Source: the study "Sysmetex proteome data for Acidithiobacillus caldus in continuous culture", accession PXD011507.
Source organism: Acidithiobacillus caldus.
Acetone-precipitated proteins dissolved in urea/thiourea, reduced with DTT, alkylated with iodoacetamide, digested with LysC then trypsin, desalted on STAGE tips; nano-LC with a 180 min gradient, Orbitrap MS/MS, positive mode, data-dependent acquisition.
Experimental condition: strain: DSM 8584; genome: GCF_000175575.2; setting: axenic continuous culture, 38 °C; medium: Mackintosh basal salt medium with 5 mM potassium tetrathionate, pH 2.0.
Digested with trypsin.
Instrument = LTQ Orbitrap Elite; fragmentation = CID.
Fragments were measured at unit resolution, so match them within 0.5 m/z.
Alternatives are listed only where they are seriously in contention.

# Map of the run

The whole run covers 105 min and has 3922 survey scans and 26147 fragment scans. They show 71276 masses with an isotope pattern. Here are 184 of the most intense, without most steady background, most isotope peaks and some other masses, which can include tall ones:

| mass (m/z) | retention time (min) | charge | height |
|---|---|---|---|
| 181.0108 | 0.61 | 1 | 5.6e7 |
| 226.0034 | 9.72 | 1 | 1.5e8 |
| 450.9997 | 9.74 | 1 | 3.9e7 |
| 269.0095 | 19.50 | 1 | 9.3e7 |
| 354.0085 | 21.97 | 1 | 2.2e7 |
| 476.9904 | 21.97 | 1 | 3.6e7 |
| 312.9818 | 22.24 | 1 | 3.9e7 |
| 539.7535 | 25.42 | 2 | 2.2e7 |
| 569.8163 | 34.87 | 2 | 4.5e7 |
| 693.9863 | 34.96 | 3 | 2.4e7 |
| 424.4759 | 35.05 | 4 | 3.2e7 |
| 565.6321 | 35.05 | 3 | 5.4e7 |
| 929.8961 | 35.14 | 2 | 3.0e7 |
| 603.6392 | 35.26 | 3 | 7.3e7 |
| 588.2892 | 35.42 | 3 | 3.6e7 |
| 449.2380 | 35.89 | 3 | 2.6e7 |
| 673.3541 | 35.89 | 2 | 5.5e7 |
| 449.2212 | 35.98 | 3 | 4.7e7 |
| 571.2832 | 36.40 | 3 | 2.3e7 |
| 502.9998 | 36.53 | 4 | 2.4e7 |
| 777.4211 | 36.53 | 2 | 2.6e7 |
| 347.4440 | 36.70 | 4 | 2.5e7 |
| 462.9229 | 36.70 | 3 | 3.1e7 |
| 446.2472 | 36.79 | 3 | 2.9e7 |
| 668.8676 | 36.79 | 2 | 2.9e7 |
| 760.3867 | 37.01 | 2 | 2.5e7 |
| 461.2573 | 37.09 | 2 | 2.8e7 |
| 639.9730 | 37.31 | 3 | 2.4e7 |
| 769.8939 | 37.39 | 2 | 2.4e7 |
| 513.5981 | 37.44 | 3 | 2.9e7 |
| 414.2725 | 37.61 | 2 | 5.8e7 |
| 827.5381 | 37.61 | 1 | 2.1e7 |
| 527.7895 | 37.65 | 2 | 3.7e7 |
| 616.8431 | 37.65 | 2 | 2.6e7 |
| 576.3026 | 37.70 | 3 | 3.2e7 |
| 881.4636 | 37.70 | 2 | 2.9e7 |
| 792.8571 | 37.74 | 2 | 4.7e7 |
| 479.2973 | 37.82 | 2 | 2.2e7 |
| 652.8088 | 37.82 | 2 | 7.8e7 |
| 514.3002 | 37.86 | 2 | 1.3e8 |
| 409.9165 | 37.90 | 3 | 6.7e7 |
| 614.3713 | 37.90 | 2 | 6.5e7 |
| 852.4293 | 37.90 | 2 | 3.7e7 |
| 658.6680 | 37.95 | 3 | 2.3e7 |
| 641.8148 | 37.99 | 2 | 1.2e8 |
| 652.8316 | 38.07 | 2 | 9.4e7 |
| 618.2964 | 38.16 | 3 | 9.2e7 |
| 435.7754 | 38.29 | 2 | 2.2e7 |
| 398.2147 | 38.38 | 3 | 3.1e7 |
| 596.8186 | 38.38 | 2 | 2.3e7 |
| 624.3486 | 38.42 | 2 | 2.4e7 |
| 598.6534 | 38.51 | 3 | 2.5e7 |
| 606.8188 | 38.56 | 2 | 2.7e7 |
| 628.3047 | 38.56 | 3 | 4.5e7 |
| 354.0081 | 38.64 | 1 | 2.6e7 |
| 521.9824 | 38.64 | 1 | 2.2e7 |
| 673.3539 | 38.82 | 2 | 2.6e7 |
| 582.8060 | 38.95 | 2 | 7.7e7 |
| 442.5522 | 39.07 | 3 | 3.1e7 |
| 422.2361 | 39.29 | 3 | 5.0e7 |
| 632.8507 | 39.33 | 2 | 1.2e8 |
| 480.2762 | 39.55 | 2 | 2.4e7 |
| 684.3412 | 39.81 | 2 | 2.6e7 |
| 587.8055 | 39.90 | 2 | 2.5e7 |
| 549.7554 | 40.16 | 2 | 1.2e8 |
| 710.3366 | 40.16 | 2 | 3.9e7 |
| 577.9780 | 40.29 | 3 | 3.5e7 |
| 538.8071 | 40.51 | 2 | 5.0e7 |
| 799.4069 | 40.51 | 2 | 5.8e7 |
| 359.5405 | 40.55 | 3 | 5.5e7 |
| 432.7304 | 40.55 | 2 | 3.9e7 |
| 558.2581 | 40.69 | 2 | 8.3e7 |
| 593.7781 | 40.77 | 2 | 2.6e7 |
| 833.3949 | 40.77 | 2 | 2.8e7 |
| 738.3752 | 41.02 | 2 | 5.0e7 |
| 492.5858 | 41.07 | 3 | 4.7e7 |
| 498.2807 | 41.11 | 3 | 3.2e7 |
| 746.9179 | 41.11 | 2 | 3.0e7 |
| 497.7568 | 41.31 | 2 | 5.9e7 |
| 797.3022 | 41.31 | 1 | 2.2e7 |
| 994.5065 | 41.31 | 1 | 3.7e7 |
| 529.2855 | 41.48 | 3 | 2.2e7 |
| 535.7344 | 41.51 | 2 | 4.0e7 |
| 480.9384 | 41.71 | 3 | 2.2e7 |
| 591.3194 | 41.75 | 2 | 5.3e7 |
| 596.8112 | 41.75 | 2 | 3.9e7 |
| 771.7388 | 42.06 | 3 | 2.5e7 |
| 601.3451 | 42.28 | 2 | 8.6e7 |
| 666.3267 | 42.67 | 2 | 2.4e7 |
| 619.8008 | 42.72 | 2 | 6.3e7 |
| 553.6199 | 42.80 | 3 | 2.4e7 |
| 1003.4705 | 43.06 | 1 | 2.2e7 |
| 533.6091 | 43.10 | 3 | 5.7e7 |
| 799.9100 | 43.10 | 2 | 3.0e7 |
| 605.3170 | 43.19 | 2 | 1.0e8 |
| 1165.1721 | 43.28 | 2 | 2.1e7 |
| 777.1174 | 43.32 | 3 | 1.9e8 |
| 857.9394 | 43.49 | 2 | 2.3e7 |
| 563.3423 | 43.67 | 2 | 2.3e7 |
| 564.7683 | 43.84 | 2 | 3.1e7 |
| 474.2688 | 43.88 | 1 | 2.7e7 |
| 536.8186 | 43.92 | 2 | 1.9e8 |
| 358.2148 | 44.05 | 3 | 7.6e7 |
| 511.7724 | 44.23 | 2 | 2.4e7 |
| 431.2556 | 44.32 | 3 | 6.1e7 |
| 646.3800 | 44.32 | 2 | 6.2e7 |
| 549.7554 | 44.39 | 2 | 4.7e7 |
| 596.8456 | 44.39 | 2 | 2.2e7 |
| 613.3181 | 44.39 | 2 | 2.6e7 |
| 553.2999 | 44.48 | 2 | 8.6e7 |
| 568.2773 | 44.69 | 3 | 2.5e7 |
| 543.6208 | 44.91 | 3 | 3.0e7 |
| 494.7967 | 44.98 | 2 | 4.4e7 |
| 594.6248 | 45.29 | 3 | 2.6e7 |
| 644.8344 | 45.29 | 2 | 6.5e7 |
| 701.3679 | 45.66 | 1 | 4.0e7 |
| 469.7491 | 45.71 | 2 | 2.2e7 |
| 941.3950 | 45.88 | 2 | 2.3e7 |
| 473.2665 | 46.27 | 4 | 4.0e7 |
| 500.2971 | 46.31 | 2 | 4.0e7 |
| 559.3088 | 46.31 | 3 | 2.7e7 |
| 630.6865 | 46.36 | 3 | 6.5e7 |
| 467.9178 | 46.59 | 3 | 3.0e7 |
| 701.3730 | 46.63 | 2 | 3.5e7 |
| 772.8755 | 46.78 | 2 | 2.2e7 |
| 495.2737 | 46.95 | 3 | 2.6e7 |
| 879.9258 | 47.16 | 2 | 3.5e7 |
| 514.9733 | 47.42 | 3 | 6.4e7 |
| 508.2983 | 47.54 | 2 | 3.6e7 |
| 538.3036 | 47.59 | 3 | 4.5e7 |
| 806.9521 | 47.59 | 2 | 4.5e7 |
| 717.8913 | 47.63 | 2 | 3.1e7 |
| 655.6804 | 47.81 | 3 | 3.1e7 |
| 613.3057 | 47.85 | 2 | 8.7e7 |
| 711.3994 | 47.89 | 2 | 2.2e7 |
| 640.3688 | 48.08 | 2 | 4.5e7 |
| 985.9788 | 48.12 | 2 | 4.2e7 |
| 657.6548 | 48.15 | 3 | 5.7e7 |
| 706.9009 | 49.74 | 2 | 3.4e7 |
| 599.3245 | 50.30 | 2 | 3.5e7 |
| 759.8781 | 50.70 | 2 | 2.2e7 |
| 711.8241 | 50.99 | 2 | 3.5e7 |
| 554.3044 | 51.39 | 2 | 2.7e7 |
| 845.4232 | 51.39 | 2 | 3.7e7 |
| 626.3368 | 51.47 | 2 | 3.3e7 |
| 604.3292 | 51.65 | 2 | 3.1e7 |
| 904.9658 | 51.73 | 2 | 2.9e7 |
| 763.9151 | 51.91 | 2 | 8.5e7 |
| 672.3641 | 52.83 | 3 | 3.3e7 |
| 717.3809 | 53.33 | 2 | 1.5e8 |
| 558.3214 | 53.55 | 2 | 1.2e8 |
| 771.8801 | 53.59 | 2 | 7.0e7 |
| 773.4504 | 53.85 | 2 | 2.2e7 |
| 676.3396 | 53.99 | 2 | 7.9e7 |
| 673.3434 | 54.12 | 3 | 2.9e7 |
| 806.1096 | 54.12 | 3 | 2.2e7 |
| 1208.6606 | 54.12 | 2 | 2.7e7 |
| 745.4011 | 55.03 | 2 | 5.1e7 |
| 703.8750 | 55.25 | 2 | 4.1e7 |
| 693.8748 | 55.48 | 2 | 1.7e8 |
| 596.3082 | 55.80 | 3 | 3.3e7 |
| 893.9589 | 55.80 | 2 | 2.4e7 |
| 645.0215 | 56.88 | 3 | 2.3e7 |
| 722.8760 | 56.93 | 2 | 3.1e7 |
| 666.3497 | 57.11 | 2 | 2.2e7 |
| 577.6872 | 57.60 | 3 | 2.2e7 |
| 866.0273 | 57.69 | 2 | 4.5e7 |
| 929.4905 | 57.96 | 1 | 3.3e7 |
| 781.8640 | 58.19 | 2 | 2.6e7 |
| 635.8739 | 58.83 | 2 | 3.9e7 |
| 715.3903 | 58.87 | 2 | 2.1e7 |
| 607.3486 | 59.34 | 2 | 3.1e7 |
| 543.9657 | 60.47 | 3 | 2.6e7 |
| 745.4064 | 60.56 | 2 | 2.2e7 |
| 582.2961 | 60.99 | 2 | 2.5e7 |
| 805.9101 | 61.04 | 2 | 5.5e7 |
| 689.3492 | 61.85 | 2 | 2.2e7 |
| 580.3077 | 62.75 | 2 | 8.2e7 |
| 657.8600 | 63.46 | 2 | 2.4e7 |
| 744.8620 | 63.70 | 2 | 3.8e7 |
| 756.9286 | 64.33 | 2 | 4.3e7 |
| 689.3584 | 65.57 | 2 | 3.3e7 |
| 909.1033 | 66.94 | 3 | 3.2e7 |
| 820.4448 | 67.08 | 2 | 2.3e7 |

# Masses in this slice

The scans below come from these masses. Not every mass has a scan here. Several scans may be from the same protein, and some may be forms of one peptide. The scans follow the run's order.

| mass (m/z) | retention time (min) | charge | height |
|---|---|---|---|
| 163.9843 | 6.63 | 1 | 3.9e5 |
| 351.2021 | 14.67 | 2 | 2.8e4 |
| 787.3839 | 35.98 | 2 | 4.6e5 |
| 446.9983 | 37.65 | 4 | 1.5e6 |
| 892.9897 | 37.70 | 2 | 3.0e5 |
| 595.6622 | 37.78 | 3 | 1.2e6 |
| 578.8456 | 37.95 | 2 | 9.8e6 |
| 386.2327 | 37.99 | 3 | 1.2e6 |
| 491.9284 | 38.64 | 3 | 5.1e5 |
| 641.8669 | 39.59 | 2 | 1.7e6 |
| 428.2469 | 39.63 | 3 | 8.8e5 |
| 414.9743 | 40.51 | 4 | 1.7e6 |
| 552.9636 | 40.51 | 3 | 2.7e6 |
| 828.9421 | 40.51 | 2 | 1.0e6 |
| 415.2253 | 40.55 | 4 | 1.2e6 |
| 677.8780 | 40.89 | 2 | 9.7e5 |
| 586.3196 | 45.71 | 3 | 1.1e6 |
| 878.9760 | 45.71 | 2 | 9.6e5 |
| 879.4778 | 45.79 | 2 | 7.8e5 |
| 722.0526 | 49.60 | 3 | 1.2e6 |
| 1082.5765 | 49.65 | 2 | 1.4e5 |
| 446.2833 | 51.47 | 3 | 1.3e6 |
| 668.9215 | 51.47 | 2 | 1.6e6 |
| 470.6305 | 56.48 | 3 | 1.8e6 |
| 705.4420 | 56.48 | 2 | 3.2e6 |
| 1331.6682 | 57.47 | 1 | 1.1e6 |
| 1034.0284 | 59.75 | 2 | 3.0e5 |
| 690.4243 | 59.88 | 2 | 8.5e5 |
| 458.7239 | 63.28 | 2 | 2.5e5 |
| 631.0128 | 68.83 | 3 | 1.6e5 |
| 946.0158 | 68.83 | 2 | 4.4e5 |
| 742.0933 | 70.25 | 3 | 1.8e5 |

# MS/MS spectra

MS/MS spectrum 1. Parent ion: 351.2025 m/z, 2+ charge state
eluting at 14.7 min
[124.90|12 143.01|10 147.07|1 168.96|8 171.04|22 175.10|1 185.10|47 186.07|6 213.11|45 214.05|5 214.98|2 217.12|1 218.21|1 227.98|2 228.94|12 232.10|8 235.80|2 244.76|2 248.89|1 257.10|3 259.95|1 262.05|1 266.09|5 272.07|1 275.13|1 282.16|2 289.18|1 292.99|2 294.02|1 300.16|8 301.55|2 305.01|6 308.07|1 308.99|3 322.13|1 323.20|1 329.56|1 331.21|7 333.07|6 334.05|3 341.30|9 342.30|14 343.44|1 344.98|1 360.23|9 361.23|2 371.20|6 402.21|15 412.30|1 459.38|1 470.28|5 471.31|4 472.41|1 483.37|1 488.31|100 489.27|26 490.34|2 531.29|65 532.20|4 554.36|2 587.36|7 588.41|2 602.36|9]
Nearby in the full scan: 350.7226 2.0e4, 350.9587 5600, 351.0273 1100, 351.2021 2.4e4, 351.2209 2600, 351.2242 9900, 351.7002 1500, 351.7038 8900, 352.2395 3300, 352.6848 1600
Fragment matches: a2 143.01; b2 171.04; y2 232.10; b3 300.16; y3 331.21; p-18^2 342.30; b4 371.20; y4 402.21; b5 470.28; y5 531.29; y5 iso1 532.20; y6 602.36
Sequences that fit:
* VAEAVGR: 0.99
Source protein: 3-deoxy-7-phosphoheptulonate synthase (BAE27_06605, A0A1E7YZJ6)

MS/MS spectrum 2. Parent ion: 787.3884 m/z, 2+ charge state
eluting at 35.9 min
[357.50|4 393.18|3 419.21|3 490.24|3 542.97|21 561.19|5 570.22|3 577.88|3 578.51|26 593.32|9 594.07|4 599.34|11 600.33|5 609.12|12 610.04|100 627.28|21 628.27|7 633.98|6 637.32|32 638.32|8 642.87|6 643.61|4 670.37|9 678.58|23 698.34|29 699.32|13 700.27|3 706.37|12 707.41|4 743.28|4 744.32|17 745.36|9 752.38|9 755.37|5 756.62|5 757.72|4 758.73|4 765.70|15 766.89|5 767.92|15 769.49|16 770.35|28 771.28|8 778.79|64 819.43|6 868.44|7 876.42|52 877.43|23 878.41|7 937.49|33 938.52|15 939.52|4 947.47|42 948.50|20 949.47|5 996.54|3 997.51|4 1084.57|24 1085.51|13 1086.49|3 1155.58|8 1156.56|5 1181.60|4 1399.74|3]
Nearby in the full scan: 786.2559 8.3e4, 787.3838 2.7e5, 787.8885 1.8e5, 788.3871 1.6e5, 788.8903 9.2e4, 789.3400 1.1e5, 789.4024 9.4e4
Fragment matches: y3 393.18; b4 419.21; b5 490.24; y10^2 542.97; y5-17 561.19; y11^2 578.51; a6 599.34; b6 627.28; b6 iso1 628.27; y12^2 642.87; a7 670.37; y13^2 678.58; b7 698.34; b7 iso1 699.32; y6 706.37; y6 iso1 707.41; b8 755.37; p-18^2 778.79; y7 819.43; b9 868.44; y8 876.42; y8 iso1 877.43; y9 947.47; y9 iso1 948.50; b10 996.54; y10 1084.57; y10 iso1 1085.51; y11 1155.58; y11 iso1 1156.56; b12 1181.60; b14 1399.74
Sequences that fit:
* AFAEAHAGLQNASMR: 0.90
Source protein: DNA mismatch repair protein MutS (BAE27_14520, A0A1E7YJ66)

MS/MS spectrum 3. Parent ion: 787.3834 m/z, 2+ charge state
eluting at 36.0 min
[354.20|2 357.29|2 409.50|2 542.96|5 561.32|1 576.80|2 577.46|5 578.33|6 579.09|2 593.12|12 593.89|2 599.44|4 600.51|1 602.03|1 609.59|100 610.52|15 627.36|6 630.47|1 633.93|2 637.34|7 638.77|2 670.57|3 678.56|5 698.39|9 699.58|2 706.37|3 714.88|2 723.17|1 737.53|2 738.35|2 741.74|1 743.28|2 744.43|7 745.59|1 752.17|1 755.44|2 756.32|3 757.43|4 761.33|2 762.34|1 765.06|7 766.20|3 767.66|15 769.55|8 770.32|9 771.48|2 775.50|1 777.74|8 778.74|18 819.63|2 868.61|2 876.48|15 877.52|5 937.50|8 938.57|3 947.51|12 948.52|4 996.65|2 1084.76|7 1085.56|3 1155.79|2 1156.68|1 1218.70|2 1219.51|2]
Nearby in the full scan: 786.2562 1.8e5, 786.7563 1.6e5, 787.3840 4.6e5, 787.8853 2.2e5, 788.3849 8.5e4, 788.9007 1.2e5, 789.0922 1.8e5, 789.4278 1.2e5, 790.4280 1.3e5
The same precursor as scan 2 and at about the same time. The peaks in common include scan 2's b6, b7, b8, y6, y8, y9, y10^2 and y13^2.
Fragment matches: y10^2 542.96; y5 578.33; a6 599.44; b6 627.36; y13^2 678.56; b7 698.39; b7 iso1 699.58; y6 706.37; b8-18 737.53; b8 755.44; p-18^2 778.74; y8 876.48; y8 iso1 877.52; y9 947.51; y9 iso1 948.52
Sequences that fit:
* AFAEAHAGLQNASMR: 0.99
Source protein: DNA mismatch repair protein MutS (BAE27_14520, A0A1E7YJ66)

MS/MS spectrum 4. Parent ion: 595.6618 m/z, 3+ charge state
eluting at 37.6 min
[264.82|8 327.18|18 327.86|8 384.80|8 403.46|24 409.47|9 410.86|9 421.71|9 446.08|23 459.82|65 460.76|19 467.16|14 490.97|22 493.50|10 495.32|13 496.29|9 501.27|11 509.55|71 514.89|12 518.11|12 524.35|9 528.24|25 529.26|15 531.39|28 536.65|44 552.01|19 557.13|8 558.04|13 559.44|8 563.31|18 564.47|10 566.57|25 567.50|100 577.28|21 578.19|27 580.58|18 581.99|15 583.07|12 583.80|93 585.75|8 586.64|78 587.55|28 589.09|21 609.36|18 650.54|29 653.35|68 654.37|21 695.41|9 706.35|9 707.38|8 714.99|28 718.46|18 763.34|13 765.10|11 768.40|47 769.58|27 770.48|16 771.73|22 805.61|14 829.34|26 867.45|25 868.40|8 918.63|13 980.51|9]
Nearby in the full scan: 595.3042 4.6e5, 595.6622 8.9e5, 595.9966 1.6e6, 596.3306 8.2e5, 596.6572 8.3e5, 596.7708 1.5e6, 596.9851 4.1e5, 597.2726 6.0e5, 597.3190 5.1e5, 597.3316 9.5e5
Fragment matches: y8^2 384.80; b7^2 403.46; b8^2 459.82; y10^2 490.97; b9^2 509.55; y12^2 589.09; b5 609.36; y7 653.35; y7 iso1 654.37; b6 706.35; y8 768.40; y8 iso1 769.58; b7 805.61; y9 867.45; y9 iso1 868.40; b8 918.63; y10 980.51
Sequences that fit:
* KETHLPVIVDPSHAGGK: 0.99
Source protein: 3-deoxy-7-phosphoheptulonate synthase (BAE27_06605, A0A1E7YZJ6)

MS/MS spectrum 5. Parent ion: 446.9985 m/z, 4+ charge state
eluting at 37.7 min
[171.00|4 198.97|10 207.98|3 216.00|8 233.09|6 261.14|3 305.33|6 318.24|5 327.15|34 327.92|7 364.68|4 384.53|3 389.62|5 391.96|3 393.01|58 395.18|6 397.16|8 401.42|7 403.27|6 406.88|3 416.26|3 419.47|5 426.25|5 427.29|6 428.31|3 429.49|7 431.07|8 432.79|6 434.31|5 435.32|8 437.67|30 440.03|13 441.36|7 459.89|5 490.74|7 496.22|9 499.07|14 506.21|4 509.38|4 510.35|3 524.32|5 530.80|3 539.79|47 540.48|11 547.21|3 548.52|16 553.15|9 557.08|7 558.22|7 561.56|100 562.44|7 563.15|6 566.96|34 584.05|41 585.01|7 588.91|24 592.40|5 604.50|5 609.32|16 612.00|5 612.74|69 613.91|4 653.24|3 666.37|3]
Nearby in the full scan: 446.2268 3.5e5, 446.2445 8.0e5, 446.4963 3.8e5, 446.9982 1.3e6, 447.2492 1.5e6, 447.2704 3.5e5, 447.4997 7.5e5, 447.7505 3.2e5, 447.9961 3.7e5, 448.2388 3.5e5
Same neutral mass as scan 4, in a different charge state and at about the same time. Recurring here: that scan's b5, y7 and y12^2.
Fragment matches: y3 261.14; y7^2 327.15; y12^3 393.01; b12^3 440.03; b4 496.22; y11^2 540.48; y16^3 553.15; b10^2 566.96; y12^2 588.91; b5 609.32; y7 653.24
Sequences that fit:
* KETHLPVIVDPSHAGGK: 0.99
Source protein: 3-deoxy-7-phosphoheptulonate synthase (BAE27_06605, A0A1E7YZJ6)

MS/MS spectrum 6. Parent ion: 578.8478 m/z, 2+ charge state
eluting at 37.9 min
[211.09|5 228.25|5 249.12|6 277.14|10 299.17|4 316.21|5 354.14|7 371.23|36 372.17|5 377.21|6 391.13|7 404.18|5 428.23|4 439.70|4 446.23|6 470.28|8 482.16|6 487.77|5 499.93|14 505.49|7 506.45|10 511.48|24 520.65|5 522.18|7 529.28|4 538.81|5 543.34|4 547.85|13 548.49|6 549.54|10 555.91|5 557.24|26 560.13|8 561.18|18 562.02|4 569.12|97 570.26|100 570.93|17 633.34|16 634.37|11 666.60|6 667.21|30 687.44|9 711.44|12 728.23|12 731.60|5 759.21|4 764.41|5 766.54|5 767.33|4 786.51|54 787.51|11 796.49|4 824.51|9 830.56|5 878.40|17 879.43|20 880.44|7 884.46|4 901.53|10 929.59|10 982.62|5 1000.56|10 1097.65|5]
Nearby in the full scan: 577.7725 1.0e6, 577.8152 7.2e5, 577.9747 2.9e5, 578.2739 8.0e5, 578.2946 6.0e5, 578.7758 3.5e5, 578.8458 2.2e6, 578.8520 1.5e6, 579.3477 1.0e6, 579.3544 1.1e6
Fragment matches: a2 228.25; y3-17 316.21; b3-17 354.14; b3 371.23; b3 iso1 372.17; y4-18 428.23; y4 446.23; b4 470.28; y5-17 557.24; p-18^2 570.26; y6 687.44; b6 711.44; y7 786.51; y7 iso1 787.51; a7 796.49; b7 824.51; y8-17 884.46; y8 901.53; y9 1000.56
Sequences that fit:
* RVDVIQIGTR: 0.99
Source protein: 3-deoxy-7-phosphoheptulonate synthase (BAE27_06605, A0A1E7YZJ6)

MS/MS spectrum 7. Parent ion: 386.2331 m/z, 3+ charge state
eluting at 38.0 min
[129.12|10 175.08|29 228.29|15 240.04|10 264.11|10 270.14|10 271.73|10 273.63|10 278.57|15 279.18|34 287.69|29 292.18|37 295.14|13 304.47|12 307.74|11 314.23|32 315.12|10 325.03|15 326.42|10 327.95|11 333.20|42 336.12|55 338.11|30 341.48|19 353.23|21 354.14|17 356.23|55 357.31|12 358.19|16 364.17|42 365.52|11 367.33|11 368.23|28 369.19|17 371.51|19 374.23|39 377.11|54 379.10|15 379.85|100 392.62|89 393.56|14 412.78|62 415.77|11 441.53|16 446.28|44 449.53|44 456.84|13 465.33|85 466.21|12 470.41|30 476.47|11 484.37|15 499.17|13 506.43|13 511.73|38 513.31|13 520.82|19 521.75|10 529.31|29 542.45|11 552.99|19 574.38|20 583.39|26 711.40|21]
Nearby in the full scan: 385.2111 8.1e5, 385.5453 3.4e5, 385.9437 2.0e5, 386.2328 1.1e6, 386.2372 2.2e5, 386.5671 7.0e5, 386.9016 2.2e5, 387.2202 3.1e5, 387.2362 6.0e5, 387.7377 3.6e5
The same neutral mass as scan 6, at another charge and at about the same time. The peaks in common include that scan's b4, b6 and y4.
Fragment matches: y1 175.08; y5^2 287.69; b5^2 292.18; y3 333.20; b3-18 353.23; b6^2 356.23; b7^2 412.78; b8^2 441.53; y4 446.28; b4 470.41; y5 574.38; b5 583.39; b6 711.40
Sequences that fit:
* RVDVIQIGTR: 0.99
Source protein: 3-deoxy-7-phosphoheptulonate synthase (BAE27_06605, A0A1E7YZJ6)

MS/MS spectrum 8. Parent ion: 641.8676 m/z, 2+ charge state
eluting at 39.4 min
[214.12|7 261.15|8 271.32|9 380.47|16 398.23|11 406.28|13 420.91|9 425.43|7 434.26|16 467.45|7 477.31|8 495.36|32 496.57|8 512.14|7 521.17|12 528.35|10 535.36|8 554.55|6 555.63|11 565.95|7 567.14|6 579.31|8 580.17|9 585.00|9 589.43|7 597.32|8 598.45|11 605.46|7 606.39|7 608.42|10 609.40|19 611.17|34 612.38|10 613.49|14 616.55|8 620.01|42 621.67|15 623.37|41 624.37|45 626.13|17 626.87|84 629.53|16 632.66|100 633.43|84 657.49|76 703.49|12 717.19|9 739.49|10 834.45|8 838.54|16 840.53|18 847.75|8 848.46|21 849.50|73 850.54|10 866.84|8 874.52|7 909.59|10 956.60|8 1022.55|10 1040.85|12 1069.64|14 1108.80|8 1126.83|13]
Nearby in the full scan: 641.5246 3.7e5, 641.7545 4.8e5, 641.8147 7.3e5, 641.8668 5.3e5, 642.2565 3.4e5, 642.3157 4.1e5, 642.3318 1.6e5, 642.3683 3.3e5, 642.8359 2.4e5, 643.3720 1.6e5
Fragment matches: b2 214.12; b4-18 406.28; y10^2 535.36; b6-18 608.42; b6-17 609.40; p-18^2 632.66; y6 657.49; b7 739.49; b8 838.54; b9 909.59; y9 956.60; y10 1069.64
Sequences that fit:
* RGLPSDLVAQAR: 0.99
Source protein: DNA mismatch repair protein MutS (BAE27_14520, A0A1E7YJ66)

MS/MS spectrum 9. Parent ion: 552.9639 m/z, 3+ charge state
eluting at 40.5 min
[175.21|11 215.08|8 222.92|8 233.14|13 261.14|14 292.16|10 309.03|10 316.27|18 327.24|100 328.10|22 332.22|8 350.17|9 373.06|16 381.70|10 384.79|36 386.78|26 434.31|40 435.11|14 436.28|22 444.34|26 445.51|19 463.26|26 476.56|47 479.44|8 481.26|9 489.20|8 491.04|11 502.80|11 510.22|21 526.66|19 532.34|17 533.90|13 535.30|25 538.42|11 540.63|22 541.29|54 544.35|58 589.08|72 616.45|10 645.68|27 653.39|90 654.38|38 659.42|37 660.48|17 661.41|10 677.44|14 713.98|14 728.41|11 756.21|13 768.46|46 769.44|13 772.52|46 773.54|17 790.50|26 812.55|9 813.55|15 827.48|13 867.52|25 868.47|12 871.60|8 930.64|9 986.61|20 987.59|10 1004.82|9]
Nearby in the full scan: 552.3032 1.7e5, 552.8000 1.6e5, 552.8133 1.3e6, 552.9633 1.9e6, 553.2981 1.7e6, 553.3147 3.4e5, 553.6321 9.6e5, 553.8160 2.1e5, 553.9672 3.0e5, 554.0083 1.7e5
Against scan 4, the neutral mass is about 128.09 Da lighter. The peaks in common include scan 4's y7, y8, y8^2, y9, y10^2 and y12^2. Moved by the same mass: scan 4's b5 to 481.26 (b4 here), b7 to 677.44 (b6 here), b8 to 790.50 (b7 here).
Fragment matches: y3 261.14; y7^2 327.24; y4 332.22; b3-18 350.17; y8^2 384.79; y9^2 434.31; b4-18 463.26; y14^3 476.56; b4 481.26; y10^2 491.04; b9^2 502.80; y15^3 510.22; y6-18 538.42; y11^2 540.63; y12^2 589.08; y13^2 645.68; y7 653.39; y7 iso1 654.38; b6-18 659.42; b6-18 iso1 660.48; b6 677.44; y14^2 713.98; y8 768.46; y8 iso1 769.44; b7-18 772.52; b7-18 iso1 773.54; b7 790.50; y9 867.52; y9 iso1 868.47; b8-18 871.60
Sequences that fit:
* ETHLPVIVDPSHAGGK: 0.99
Source protein: 3-deoxy-7-phosphoheptulonate synthase (BAE27_06605, A0A1E7YZJ6)

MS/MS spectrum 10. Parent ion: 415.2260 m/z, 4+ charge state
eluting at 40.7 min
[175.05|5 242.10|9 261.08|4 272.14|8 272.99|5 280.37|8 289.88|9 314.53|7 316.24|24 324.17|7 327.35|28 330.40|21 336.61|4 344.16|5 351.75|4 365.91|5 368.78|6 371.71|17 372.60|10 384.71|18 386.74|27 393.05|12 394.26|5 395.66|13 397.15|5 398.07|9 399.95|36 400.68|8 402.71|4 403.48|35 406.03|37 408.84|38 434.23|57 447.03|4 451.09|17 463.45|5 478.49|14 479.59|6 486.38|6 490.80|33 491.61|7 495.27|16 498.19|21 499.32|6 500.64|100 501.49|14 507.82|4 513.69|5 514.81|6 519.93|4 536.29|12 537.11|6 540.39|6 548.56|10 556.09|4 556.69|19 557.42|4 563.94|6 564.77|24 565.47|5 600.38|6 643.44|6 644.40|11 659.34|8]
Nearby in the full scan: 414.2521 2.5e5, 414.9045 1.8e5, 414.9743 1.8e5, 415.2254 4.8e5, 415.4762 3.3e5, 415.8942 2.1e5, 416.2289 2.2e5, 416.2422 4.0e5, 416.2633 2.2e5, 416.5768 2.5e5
Fragment matches: y3 261.08; b5^2 or y9^3 289.88; y7^2 327.35; y8^2 384.71; y12^3 393.05; b7^2 395.66; y9^2 434.23; y10^2 490.80; y11^2 540.39
Sequences that fit:
* ETHLPVIVDPSHAGGK as its M+1 isotope: 0.99
Source protein: 3-deoxy-7-phosphoheptulonate synthase (BAE27_06605, A0A1E7YZJ6)

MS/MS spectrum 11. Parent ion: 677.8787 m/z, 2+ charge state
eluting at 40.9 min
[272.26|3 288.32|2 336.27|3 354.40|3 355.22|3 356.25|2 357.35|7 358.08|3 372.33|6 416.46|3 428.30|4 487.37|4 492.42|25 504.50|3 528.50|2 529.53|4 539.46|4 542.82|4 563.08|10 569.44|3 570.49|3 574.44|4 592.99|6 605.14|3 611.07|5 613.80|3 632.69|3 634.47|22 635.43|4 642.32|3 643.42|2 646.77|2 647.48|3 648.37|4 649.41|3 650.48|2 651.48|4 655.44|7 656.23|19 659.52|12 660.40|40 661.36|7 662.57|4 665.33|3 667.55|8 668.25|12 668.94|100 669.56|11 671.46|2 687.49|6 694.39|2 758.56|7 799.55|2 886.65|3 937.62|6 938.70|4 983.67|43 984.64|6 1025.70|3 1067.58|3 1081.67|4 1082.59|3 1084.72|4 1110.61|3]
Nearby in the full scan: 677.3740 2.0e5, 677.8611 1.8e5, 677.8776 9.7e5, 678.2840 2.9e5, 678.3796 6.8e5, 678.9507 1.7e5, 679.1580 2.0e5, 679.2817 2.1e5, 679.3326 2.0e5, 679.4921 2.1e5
Fragment matches: y2 288.32; b4-17 355.22; b4 372.33; y5 487.37; y11^2 492.42; y6 574.44; b8-17 651.48; p-18^2 668.94; y7 687.49; y8 758.56; y10 886.65; y11 983.67; y11 iso1 984.64; b13 1067.58; y12 1084.72
Sequences that fit:
* QAATPGAALSGAALR: 0.99
Source protein: DNA mismatch repair protein MutS (BAE27_14520, A0A1E7YJ66)

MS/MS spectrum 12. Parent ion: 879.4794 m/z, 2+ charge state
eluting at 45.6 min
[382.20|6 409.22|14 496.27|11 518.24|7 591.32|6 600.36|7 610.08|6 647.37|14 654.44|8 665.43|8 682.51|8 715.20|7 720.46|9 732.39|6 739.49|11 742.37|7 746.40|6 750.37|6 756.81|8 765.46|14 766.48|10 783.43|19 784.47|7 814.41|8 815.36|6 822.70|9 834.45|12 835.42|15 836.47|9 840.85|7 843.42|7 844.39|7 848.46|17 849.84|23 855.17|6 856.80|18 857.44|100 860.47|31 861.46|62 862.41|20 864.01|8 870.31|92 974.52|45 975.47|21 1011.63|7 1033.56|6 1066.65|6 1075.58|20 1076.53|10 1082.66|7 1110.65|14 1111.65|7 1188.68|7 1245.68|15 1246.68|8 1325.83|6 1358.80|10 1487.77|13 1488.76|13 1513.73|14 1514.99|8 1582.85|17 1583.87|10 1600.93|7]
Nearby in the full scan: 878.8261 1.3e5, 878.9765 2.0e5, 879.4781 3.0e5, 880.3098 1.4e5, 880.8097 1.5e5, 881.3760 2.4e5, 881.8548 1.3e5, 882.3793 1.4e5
Fragment matches: b3-17 382.20; y6 647.37; a6 654.44; b6-17 665.43; b6 682.51; y7 746.40; b7-18 765.46; b7 783.43; b7 iso1 784.47; y15^2 822.70; y8-17 860.47; p-18^2 870.31; y9 974.52; y9 iso1 975.47; b9 1011.63; y10 1075.58; y10 iso1 1076.53; a10 1082.66; b10 1110.65; b10 iso1 1111.65; y11 1188.68; y12 1245.68; y12 iso1 1246.68; b12 1325.83; y13 1358.80; y14 1487.77; y14 iso1 1488.76; b15 1582.85; b15 iso1 1583.87
Sequences that fit:
* IRELGLTPMVSQGAER as its M+1 isotope: 0.99
Source protein: 3-deoxy-7-phosphoheptulonate synthase (BAE27_06605, A0A1E7YZJ6)

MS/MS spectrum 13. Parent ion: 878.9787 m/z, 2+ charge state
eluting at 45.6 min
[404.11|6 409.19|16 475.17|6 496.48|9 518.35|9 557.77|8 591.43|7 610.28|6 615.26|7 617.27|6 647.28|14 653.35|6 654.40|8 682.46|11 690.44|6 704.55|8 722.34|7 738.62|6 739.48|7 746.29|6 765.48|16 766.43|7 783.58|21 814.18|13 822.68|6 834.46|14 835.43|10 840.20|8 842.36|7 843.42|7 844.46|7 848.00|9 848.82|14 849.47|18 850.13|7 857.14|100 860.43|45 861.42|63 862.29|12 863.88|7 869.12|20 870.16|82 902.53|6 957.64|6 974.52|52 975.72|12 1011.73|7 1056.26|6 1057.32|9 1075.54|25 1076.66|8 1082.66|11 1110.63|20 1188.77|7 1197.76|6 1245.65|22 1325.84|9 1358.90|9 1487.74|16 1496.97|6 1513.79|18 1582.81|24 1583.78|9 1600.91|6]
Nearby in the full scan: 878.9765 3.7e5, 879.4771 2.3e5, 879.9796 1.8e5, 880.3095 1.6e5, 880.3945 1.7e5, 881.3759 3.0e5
Fragment matches: y6 647.28; b6 682.46; y7 746.29; b7-18 765.48; b7 783.58; y15^2 822.68; y8-17 860.43; p-18^2 870.16; y9 974.52; b9 1011.73; y10 1075.54; y10 iso1 1076.66; a10 1082.66; b10 1110.63; b11 1197.76; y12 1245.65; b12 1325.84; y13 1358.90; y14 1487.74; b15 1582.81; b15 iso1 1583.78
Sequences that fit:
* IRELGLTPMVSQGAER: 0.99
Source protein: 3-deoxy-7-phosphoheptulonate synthase (BAE27_06605, A0A1E7YZJ6)

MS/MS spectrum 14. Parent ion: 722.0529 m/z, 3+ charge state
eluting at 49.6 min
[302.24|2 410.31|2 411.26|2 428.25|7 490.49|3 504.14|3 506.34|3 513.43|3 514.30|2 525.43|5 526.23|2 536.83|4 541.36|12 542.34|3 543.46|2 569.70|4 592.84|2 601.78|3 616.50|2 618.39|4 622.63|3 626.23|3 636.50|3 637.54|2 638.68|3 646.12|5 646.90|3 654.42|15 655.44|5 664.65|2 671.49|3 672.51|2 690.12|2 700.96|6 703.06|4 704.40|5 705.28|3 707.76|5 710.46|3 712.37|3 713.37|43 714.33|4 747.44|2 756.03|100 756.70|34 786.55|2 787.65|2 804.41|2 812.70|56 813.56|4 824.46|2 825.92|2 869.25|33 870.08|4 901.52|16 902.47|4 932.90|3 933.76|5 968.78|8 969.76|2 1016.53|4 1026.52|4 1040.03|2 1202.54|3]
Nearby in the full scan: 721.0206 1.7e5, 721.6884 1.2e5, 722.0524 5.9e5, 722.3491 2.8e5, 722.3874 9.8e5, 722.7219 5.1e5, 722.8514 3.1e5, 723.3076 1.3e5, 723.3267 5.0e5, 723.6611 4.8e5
Fragment matches: b4 428.25; b5 541.36; b5 iso1 542.34; b6-18 636.50; b6 654.42; y14^2 756.03; y15^2 812.70; b16^2 825.92; y16^2 869.25; y18^2 968.78
Sequences that fit:
* IDAQLLPNGAVREDASPELR: 0.99
Source protein: DNA mismatch repair protein MutS (BAE27_14520, A0A1E7YJ66)

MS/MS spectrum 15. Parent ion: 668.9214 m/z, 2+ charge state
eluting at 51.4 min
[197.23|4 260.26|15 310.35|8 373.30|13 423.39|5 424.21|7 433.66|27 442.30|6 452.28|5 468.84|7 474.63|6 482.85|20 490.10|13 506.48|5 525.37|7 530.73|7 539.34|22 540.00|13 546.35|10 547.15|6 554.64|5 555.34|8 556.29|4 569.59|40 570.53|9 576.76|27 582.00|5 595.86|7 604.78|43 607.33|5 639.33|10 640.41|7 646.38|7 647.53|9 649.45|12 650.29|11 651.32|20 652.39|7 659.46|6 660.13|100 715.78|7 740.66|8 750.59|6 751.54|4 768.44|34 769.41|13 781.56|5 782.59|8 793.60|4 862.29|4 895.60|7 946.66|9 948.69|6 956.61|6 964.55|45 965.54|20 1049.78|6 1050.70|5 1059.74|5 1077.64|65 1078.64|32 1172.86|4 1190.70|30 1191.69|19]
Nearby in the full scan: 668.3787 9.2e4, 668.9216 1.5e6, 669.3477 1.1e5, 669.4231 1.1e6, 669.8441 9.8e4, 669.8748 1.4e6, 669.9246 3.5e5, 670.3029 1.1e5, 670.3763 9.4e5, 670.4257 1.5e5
Fragment matches: y2 260.26; y3 373.30; b4-18 424.21; b4 442.30; b9^2 482.85; b10^2 539.34; b5 555.34; y5 569.59; y5 iso1 570.53; y11^2 604.78; b6-18 651.32; p-18^2 660.13; b7 768.44; b7 iso1 769.41; y7 782.59; y8 895.60; b9-18 946.66; b9 964.55; b9 iso1 965.54; b10-18 1059.74; b10 1077.64; b10 iso1 1078.64; b11-18 1172.86; b11 1190.70; b11 iso1 1191.69
Sequences that fit:
* EVGRLNVPVILK: 0.99
Source protein: 3-deoxy-7-phosphoheptulonate synthase (BAE27_06605, A0A1E7YZJ6)

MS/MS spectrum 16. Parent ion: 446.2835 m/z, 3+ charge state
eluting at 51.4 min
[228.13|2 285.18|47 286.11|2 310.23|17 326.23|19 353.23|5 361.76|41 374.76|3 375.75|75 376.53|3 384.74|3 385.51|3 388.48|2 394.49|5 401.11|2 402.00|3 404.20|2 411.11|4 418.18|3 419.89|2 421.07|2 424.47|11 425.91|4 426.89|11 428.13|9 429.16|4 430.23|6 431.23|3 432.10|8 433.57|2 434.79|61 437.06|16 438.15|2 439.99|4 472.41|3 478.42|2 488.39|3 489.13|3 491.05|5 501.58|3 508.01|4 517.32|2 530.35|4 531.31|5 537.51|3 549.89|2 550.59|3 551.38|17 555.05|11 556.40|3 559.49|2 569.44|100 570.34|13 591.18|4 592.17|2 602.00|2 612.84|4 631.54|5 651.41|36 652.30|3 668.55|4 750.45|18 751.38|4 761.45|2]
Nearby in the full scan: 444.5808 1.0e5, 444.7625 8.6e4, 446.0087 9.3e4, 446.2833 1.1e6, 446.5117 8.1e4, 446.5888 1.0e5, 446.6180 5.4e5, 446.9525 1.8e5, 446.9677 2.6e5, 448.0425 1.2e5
Fragment matches: y5^2 285.18; b6-18^2 or y6-17^2 326.23; b7-18^2 375.75; b8-18^2 424.47; y4 472.41; y5-18 551.38; y10^2 555.05; y5 569.44; y5 iso1 570.34; b6-18 or y6-17 651.41; y6 668.55; b7-18 750.45; b7-18 iso1 751.38
Sequences that fit:
* EVGRLNVPVILK: 0.90
Source protein: 3-deoxy-7-phosphoheptulonate synthase (BAE27_06605, A0A1E7YZJ6)

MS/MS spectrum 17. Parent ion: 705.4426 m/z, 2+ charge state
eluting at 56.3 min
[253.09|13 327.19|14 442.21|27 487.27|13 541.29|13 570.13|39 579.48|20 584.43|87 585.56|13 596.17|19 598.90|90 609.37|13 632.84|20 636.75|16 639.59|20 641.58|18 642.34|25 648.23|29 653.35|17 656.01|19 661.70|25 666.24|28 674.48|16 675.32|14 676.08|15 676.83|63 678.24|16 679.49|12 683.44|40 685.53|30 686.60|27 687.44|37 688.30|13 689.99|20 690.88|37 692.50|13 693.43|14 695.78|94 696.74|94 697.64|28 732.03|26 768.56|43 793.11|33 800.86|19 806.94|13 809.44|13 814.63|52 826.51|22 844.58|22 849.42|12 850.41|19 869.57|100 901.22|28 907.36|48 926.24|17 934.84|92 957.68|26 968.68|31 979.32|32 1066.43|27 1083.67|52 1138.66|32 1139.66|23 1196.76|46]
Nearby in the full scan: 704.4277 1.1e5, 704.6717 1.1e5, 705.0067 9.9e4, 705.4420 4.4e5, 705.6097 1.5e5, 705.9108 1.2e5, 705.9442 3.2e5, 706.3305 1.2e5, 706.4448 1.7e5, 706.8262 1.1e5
Fragment matches: b3 327.19; b4 442.21; y4 487.27; b5 541.29; y5 584.43; y5 iso1 585.56; y11^2 598.90; b6 642.34; y7 768.56; b8-17 809.44; b8 826.51; y8 869.57; y9 968.68; y10 1083.67; y11 1196.76
Sequences that fit:
* NVLDVTAIPVLKK: 0.99
Source protein: 3-deoxy-7-phosphoheptulonate synthase (BAE27_06605, A0A1E7YZJ6)

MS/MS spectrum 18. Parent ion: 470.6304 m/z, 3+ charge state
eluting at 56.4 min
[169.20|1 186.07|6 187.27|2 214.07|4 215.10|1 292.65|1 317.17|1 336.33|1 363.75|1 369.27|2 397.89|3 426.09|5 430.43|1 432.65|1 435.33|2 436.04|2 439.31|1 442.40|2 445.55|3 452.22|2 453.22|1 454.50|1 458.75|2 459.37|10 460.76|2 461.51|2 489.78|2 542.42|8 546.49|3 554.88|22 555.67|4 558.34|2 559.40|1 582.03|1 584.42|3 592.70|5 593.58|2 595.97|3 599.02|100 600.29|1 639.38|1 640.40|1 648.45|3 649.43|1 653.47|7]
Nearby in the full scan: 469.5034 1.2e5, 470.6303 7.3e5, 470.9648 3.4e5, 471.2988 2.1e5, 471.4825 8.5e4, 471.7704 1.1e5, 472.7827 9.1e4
Fragment matches: a2 186.07; b2 214.07; y10^2 542.42; y5 584.42; y11^2 599.02; y12^2 648.45
Sequences that fit:
* NVLDVTAIPVLKK: 0.99
Source protein: 3-deoxy-7-phosphoheptulonate synthase (BAE27_06605, A0A1E7YZJ6)

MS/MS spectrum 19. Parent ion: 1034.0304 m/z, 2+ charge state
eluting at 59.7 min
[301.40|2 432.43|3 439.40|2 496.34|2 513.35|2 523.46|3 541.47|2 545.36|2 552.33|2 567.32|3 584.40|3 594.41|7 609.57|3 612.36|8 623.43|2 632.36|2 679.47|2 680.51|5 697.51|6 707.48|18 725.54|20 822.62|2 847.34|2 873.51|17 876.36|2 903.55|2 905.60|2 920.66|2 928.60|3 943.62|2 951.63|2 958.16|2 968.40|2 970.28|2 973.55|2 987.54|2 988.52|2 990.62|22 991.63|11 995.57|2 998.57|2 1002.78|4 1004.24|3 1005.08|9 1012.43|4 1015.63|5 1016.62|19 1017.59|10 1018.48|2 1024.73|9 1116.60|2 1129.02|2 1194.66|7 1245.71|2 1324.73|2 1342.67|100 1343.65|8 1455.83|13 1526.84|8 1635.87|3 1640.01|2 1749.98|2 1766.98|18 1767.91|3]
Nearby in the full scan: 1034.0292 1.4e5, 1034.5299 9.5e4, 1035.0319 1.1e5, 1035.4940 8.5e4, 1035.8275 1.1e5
Fragment matches: y4 432.43; b6-18 523.46; y5 545.36; a7 584.40; b7-18 594.41; b7 612.36; a8 697.51; b8-18 707.48; b8 725.54; y9 873.51; b10 951.63; y11 1116.60; b12 1194.66; y13-18 1324.73; y13 1342.67; y13 iso1 1343.65; y14 1455.83; y15 1526.84; b17 1635.87; b18-17 1749.98; b18 1766.98; b18 iso1 1767.91
Sequences that fit:
* AGLGELALPENEPGSSIMPGK: 0.99
Source protein: Fumarate hydratase class II (fumC, A0A1E7YME9)

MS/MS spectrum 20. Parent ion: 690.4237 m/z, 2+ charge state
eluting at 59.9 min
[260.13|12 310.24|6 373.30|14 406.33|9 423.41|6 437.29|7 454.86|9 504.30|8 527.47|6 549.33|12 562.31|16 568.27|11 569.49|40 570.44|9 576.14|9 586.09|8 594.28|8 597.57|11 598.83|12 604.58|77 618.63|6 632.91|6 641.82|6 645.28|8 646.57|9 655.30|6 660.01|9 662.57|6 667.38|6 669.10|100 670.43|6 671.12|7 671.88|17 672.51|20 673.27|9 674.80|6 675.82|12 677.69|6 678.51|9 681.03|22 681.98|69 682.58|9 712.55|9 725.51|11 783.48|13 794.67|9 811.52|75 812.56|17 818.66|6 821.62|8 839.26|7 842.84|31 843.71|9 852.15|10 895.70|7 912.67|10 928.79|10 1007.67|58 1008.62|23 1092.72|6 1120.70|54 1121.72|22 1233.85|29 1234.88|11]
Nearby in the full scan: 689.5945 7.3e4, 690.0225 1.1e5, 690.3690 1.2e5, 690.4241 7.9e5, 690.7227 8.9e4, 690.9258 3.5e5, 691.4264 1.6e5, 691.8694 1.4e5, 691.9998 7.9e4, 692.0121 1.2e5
Against scan 15, this peptide measures about 43.00 Da heavier. The peaks in common include that scan's y2, y3, y5, y8 and y11^2. Shifted by that mass, divided by the ion's charge: scan 15's b7 to 811.52, b9 to 1007.67, b9^2 to 504.30, b10 to 1120.70, b11 to 1233.85.
Fragment matches: y2 260.13; y3 373.30; b7^2 406.33; b8^2 454.86; b9^2 504.30; y5 569.49; y11^2 604.58; b6 712.55; a7 783.48; b7 811.52; b7 iso1 812.56; y8 895.70; b9 1007.67; b9 iso1 1008.62; a10 1092.72; b10 1120.70; b10 iso1 1121.72; b11 1233.85; b11 iso1 1234.88
Sequences that fit:
* (+43.01)-EVGRLNVPVILK: 0.70
* another sequence or form: 0.30
Source protein: 3-deoxy-7-phosphoheptulonate synthase (BAE27_06605, A0A1E7YZJ6), if the peptide is right

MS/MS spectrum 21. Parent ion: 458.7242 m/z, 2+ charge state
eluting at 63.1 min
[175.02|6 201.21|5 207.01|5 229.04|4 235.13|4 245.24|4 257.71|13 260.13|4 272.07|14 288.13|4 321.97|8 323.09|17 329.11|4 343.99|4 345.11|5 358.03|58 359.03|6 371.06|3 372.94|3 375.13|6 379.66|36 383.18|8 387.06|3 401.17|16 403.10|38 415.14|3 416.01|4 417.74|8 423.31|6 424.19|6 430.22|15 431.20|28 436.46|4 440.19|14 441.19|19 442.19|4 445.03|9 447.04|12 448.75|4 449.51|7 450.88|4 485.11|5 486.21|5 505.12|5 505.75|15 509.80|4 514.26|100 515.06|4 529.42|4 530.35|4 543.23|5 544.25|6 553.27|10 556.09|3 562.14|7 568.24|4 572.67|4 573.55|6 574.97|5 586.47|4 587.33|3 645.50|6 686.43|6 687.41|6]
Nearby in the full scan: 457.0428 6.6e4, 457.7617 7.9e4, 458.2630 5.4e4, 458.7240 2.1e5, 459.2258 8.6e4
Fragment matches: y1 175.02; y4^2 257.71; b4 403.10; y4 514.26; y4 iso1 515.06
Sequences that fit:
* EDASPELR: 0.35
* another sequence or form: 0.65
Source protein: DNA mismatch repair protein MutS (BAE27_14520, A0A1E7YJ66), if the peptide is right

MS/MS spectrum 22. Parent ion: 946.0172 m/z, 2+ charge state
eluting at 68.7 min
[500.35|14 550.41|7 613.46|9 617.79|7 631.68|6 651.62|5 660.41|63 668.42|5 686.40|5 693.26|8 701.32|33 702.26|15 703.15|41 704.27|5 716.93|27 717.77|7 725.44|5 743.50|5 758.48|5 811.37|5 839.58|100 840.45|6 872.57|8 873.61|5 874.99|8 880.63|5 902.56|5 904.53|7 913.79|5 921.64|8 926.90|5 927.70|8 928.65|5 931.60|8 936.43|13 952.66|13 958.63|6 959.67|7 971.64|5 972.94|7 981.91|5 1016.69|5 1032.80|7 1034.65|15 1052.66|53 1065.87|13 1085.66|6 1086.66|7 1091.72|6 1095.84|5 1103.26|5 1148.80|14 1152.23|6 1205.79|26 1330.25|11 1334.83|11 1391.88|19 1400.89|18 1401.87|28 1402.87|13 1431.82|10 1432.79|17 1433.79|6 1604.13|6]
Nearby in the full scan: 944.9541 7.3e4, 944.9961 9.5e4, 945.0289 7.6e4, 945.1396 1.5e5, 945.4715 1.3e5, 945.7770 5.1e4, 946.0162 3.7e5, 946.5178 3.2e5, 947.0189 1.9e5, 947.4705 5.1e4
Fragment matches: y4 or b5 500.35; y5 613.46; b7-18 668.42; b7 686.40; b8 743.50; y7 839.58; b10-18 921.64; y8 952.66; b11-18 or y9-17 1034.65; b11 1052.66; y10 1148.80; y11 1205.79; y12 1334.83; y13 or b14 1391.88
Sequences that fit:
* LGLESGEGPVLPELPDIR: 0.99
Source protein: DNA mismatch repair protein MutS (BAE27_14520, A0A1E7YJ66)

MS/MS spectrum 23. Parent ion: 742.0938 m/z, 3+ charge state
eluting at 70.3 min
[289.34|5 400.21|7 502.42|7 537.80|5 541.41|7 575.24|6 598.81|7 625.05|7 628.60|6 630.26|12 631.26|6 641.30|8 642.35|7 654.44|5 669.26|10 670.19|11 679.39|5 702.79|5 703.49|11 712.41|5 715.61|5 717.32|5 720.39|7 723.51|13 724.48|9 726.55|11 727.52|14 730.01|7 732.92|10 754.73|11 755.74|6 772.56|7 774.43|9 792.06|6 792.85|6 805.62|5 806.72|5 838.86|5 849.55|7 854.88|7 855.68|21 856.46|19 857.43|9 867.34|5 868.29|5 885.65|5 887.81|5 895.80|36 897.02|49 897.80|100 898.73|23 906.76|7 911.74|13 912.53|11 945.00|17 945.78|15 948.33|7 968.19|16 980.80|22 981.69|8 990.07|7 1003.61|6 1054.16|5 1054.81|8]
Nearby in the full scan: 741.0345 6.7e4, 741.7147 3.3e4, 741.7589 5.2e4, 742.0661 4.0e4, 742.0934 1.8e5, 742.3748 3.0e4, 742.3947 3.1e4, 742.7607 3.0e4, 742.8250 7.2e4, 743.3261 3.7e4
Fragment matches: y2 289.34; b13^2 670.19; b14^2 726.55; y6 772.56; y7 885.65; b17^2 911.74; b18^2 968.19; y18^2 990.07
Sequences that fit:
* MIVIVKPEASAAQLEQLLNR as its M+1 isotope: 0.30
* another sequence or form: 0.70
Source protein: 3-deoxy-7-phosphoheptulonate synthase (BAE27_06605, A0A1E7YZJ6), if the peptide is right

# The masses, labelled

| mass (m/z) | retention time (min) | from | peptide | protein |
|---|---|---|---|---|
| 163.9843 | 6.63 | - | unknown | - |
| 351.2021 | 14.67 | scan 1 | VAEAVGR | 3-deoxy-7-phosphoheptulonate synthase (A0A1E7YZJ6) |
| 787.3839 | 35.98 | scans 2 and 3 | AFAEAHAGLQNASMR | DNA mismatch repair protein MutS (A0A1E7YJ66) |
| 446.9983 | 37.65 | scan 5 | KETHLPVIVDPSHAGGK | 3-deoxy-7-phosphoheptulonate synthase (A0A1E7YZJ6) |
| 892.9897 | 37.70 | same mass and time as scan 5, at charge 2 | KETHLPVIVDPSHAGGK | 3-deoxy-7-phosphoheptulonate synthase (A0A1E7YZJ6) |
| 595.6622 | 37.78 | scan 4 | KETHLPVIVDPSHAGGK | 3-deoxy-7-phosphoheptulonate synthase (A0A1E7YZJ6) |
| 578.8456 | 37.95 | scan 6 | RVDVIQIGTR | 3-deoxy-7-phosphoheptulonate synthase (A0A1E7YZJ6) |
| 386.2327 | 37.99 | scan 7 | RVDVIQIGTR | 3-deoxy-7-phosphoheptulonate synthase (A0A1E7YZJ6) |
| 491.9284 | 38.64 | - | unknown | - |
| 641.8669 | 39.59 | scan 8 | RGLPSDLVAQAR | DNA mismatch repair protein MutS (A0A1E7YJ66) |
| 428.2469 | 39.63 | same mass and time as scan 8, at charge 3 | RGLPSDLVAQAR | DNA mismatch repair protein MutS (A0A1E7YJ66) |
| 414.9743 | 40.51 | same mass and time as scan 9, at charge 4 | ETHLPVIVDPSHAGGK | 3-deoxy-7-phosphoheptulonate synthase (A0A1E7YZJ6) |
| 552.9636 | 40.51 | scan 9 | ETHLPVIVDPSHAGGK | 3-deoxy-7-phosphoheptulonate synthase (A0A1E7YZJ6) |
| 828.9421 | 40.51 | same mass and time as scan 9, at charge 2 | ETHLPVIVDPSHAGGK | 3-deoxy-7-phosphoheptulonate synthase (A0A1E7YZJ6) |
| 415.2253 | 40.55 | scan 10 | ETHLPVIVDPSHAGGK as its M+1 isotope | 3-deoxy-7-phosphoheptulonate synthase (A0A1E7YZJ6) |
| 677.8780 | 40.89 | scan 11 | QAATPGAALSGAALR | DNA mismatch repair protein MutS (A0A1E7YJ66) |
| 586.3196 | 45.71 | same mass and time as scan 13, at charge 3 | IRELGLTPMVSQGAER | 3-deoxy-7-phosphoheptulonate synthase (A0A1E7YZJ6) |
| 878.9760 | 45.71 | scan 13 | IRELGLTPMVSQGAER | 3-deoxy-7-phosphoheptulonate synthase (A0A1E7YZJ6) |
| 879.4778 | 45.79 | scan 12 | IRELGLTPMVSQGAER as its M+1 isotope | 3-deoxy-7-phosphoheptulonate synthase (A0A1E7YZJ6) |
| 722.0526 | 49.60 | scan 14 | IDAQLLPNGAVREDASPELR | DNA mismatch repair protein MutS (A0A1E7YJ66) |
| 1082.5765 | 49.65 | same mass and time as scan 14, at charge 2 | IDAQLLPNGAVREDASPELR | DNA mismatch repair protein MutS (A0A1E7YJ66) |
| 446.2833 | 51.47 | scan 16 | EVGRLNVPVILK | 3-deoxy-7-phosphoheptulonate synthase (A0A1E7YZJ6) |
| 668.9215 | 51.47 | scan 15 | EVGRLNVPVILK | 3-deoxy-7-phosphoheptulonate synthase (A0A1E7YZJ6) |
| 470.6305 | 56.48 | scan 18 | NVLDVTAIPVLKK | 3-deoxy-7-phosphoheptulonate synthase (A0A1E7YZJ6) |
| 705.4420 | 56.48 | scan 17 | NVLDVTAIPVLKK | 3-deoxy-7-phosphoheptulonate synthase (A0A1E7YZJ6) |
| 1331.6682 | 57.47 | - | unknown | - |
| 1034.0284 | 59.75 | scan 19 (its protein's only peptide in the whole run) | AGLGELALPENEPGSSIMPGK | fumC (rests on one peptide) |
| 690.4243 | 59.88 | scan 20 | (+43.01)-EVGRLNVPVILK (uncertain) | 3-deoxy-7-phosphoheptulonate synthase (A0A1E7YZJ6), if the peptide is right |
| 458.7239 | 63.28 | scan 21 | EDASPELR (only a guess) | DNA mismatch repair protein MutS (A0A1E7YJ66), if the peptide is right |
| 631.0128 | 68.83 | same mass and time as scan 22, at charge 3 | LGLESGEGPVLPELPDIR | DNA mismatch repair protein MutS (A0A1E7YJ66) |
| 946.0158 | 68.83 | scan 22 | LGLESGEGPVLPELPDIR | DNA mismatch repair protein MutS (A0A1E7YJ66) |
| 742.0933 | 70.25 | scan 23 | MIVIVKPEASAAQLEQLLNR as its M+1 isotope (only a guess) | 3-deoxy-7-phosphoheptulonate synthase (A0A1E7YZJ6), if the peptide is right |

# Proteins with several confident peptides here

- Scans 1, 4, 5, 6, 7, 9, 10, 12, 13, 15, 16, 17 and 18: 7 peptides of 3-deoxy-7-phosphoheptulonate synthase (BAE27_06605, A0A1E7YZJ6). These scans cover residues 21-36, 178-187, 197-208, 249-277 and 330-336 of its 338 residues. Scans 20 and 23 may belong here too.
- Scans 2, 3, 8, 11, 14 and 22: 5 peptides of DNA mismatch repair protein MutS (BAE27_14520, A0A1E7YJ66). These scans cover residues 54-71, 76-90, 130-149, 449-463 and 492-503 of its 514 residues. Scan 21 may belong here too.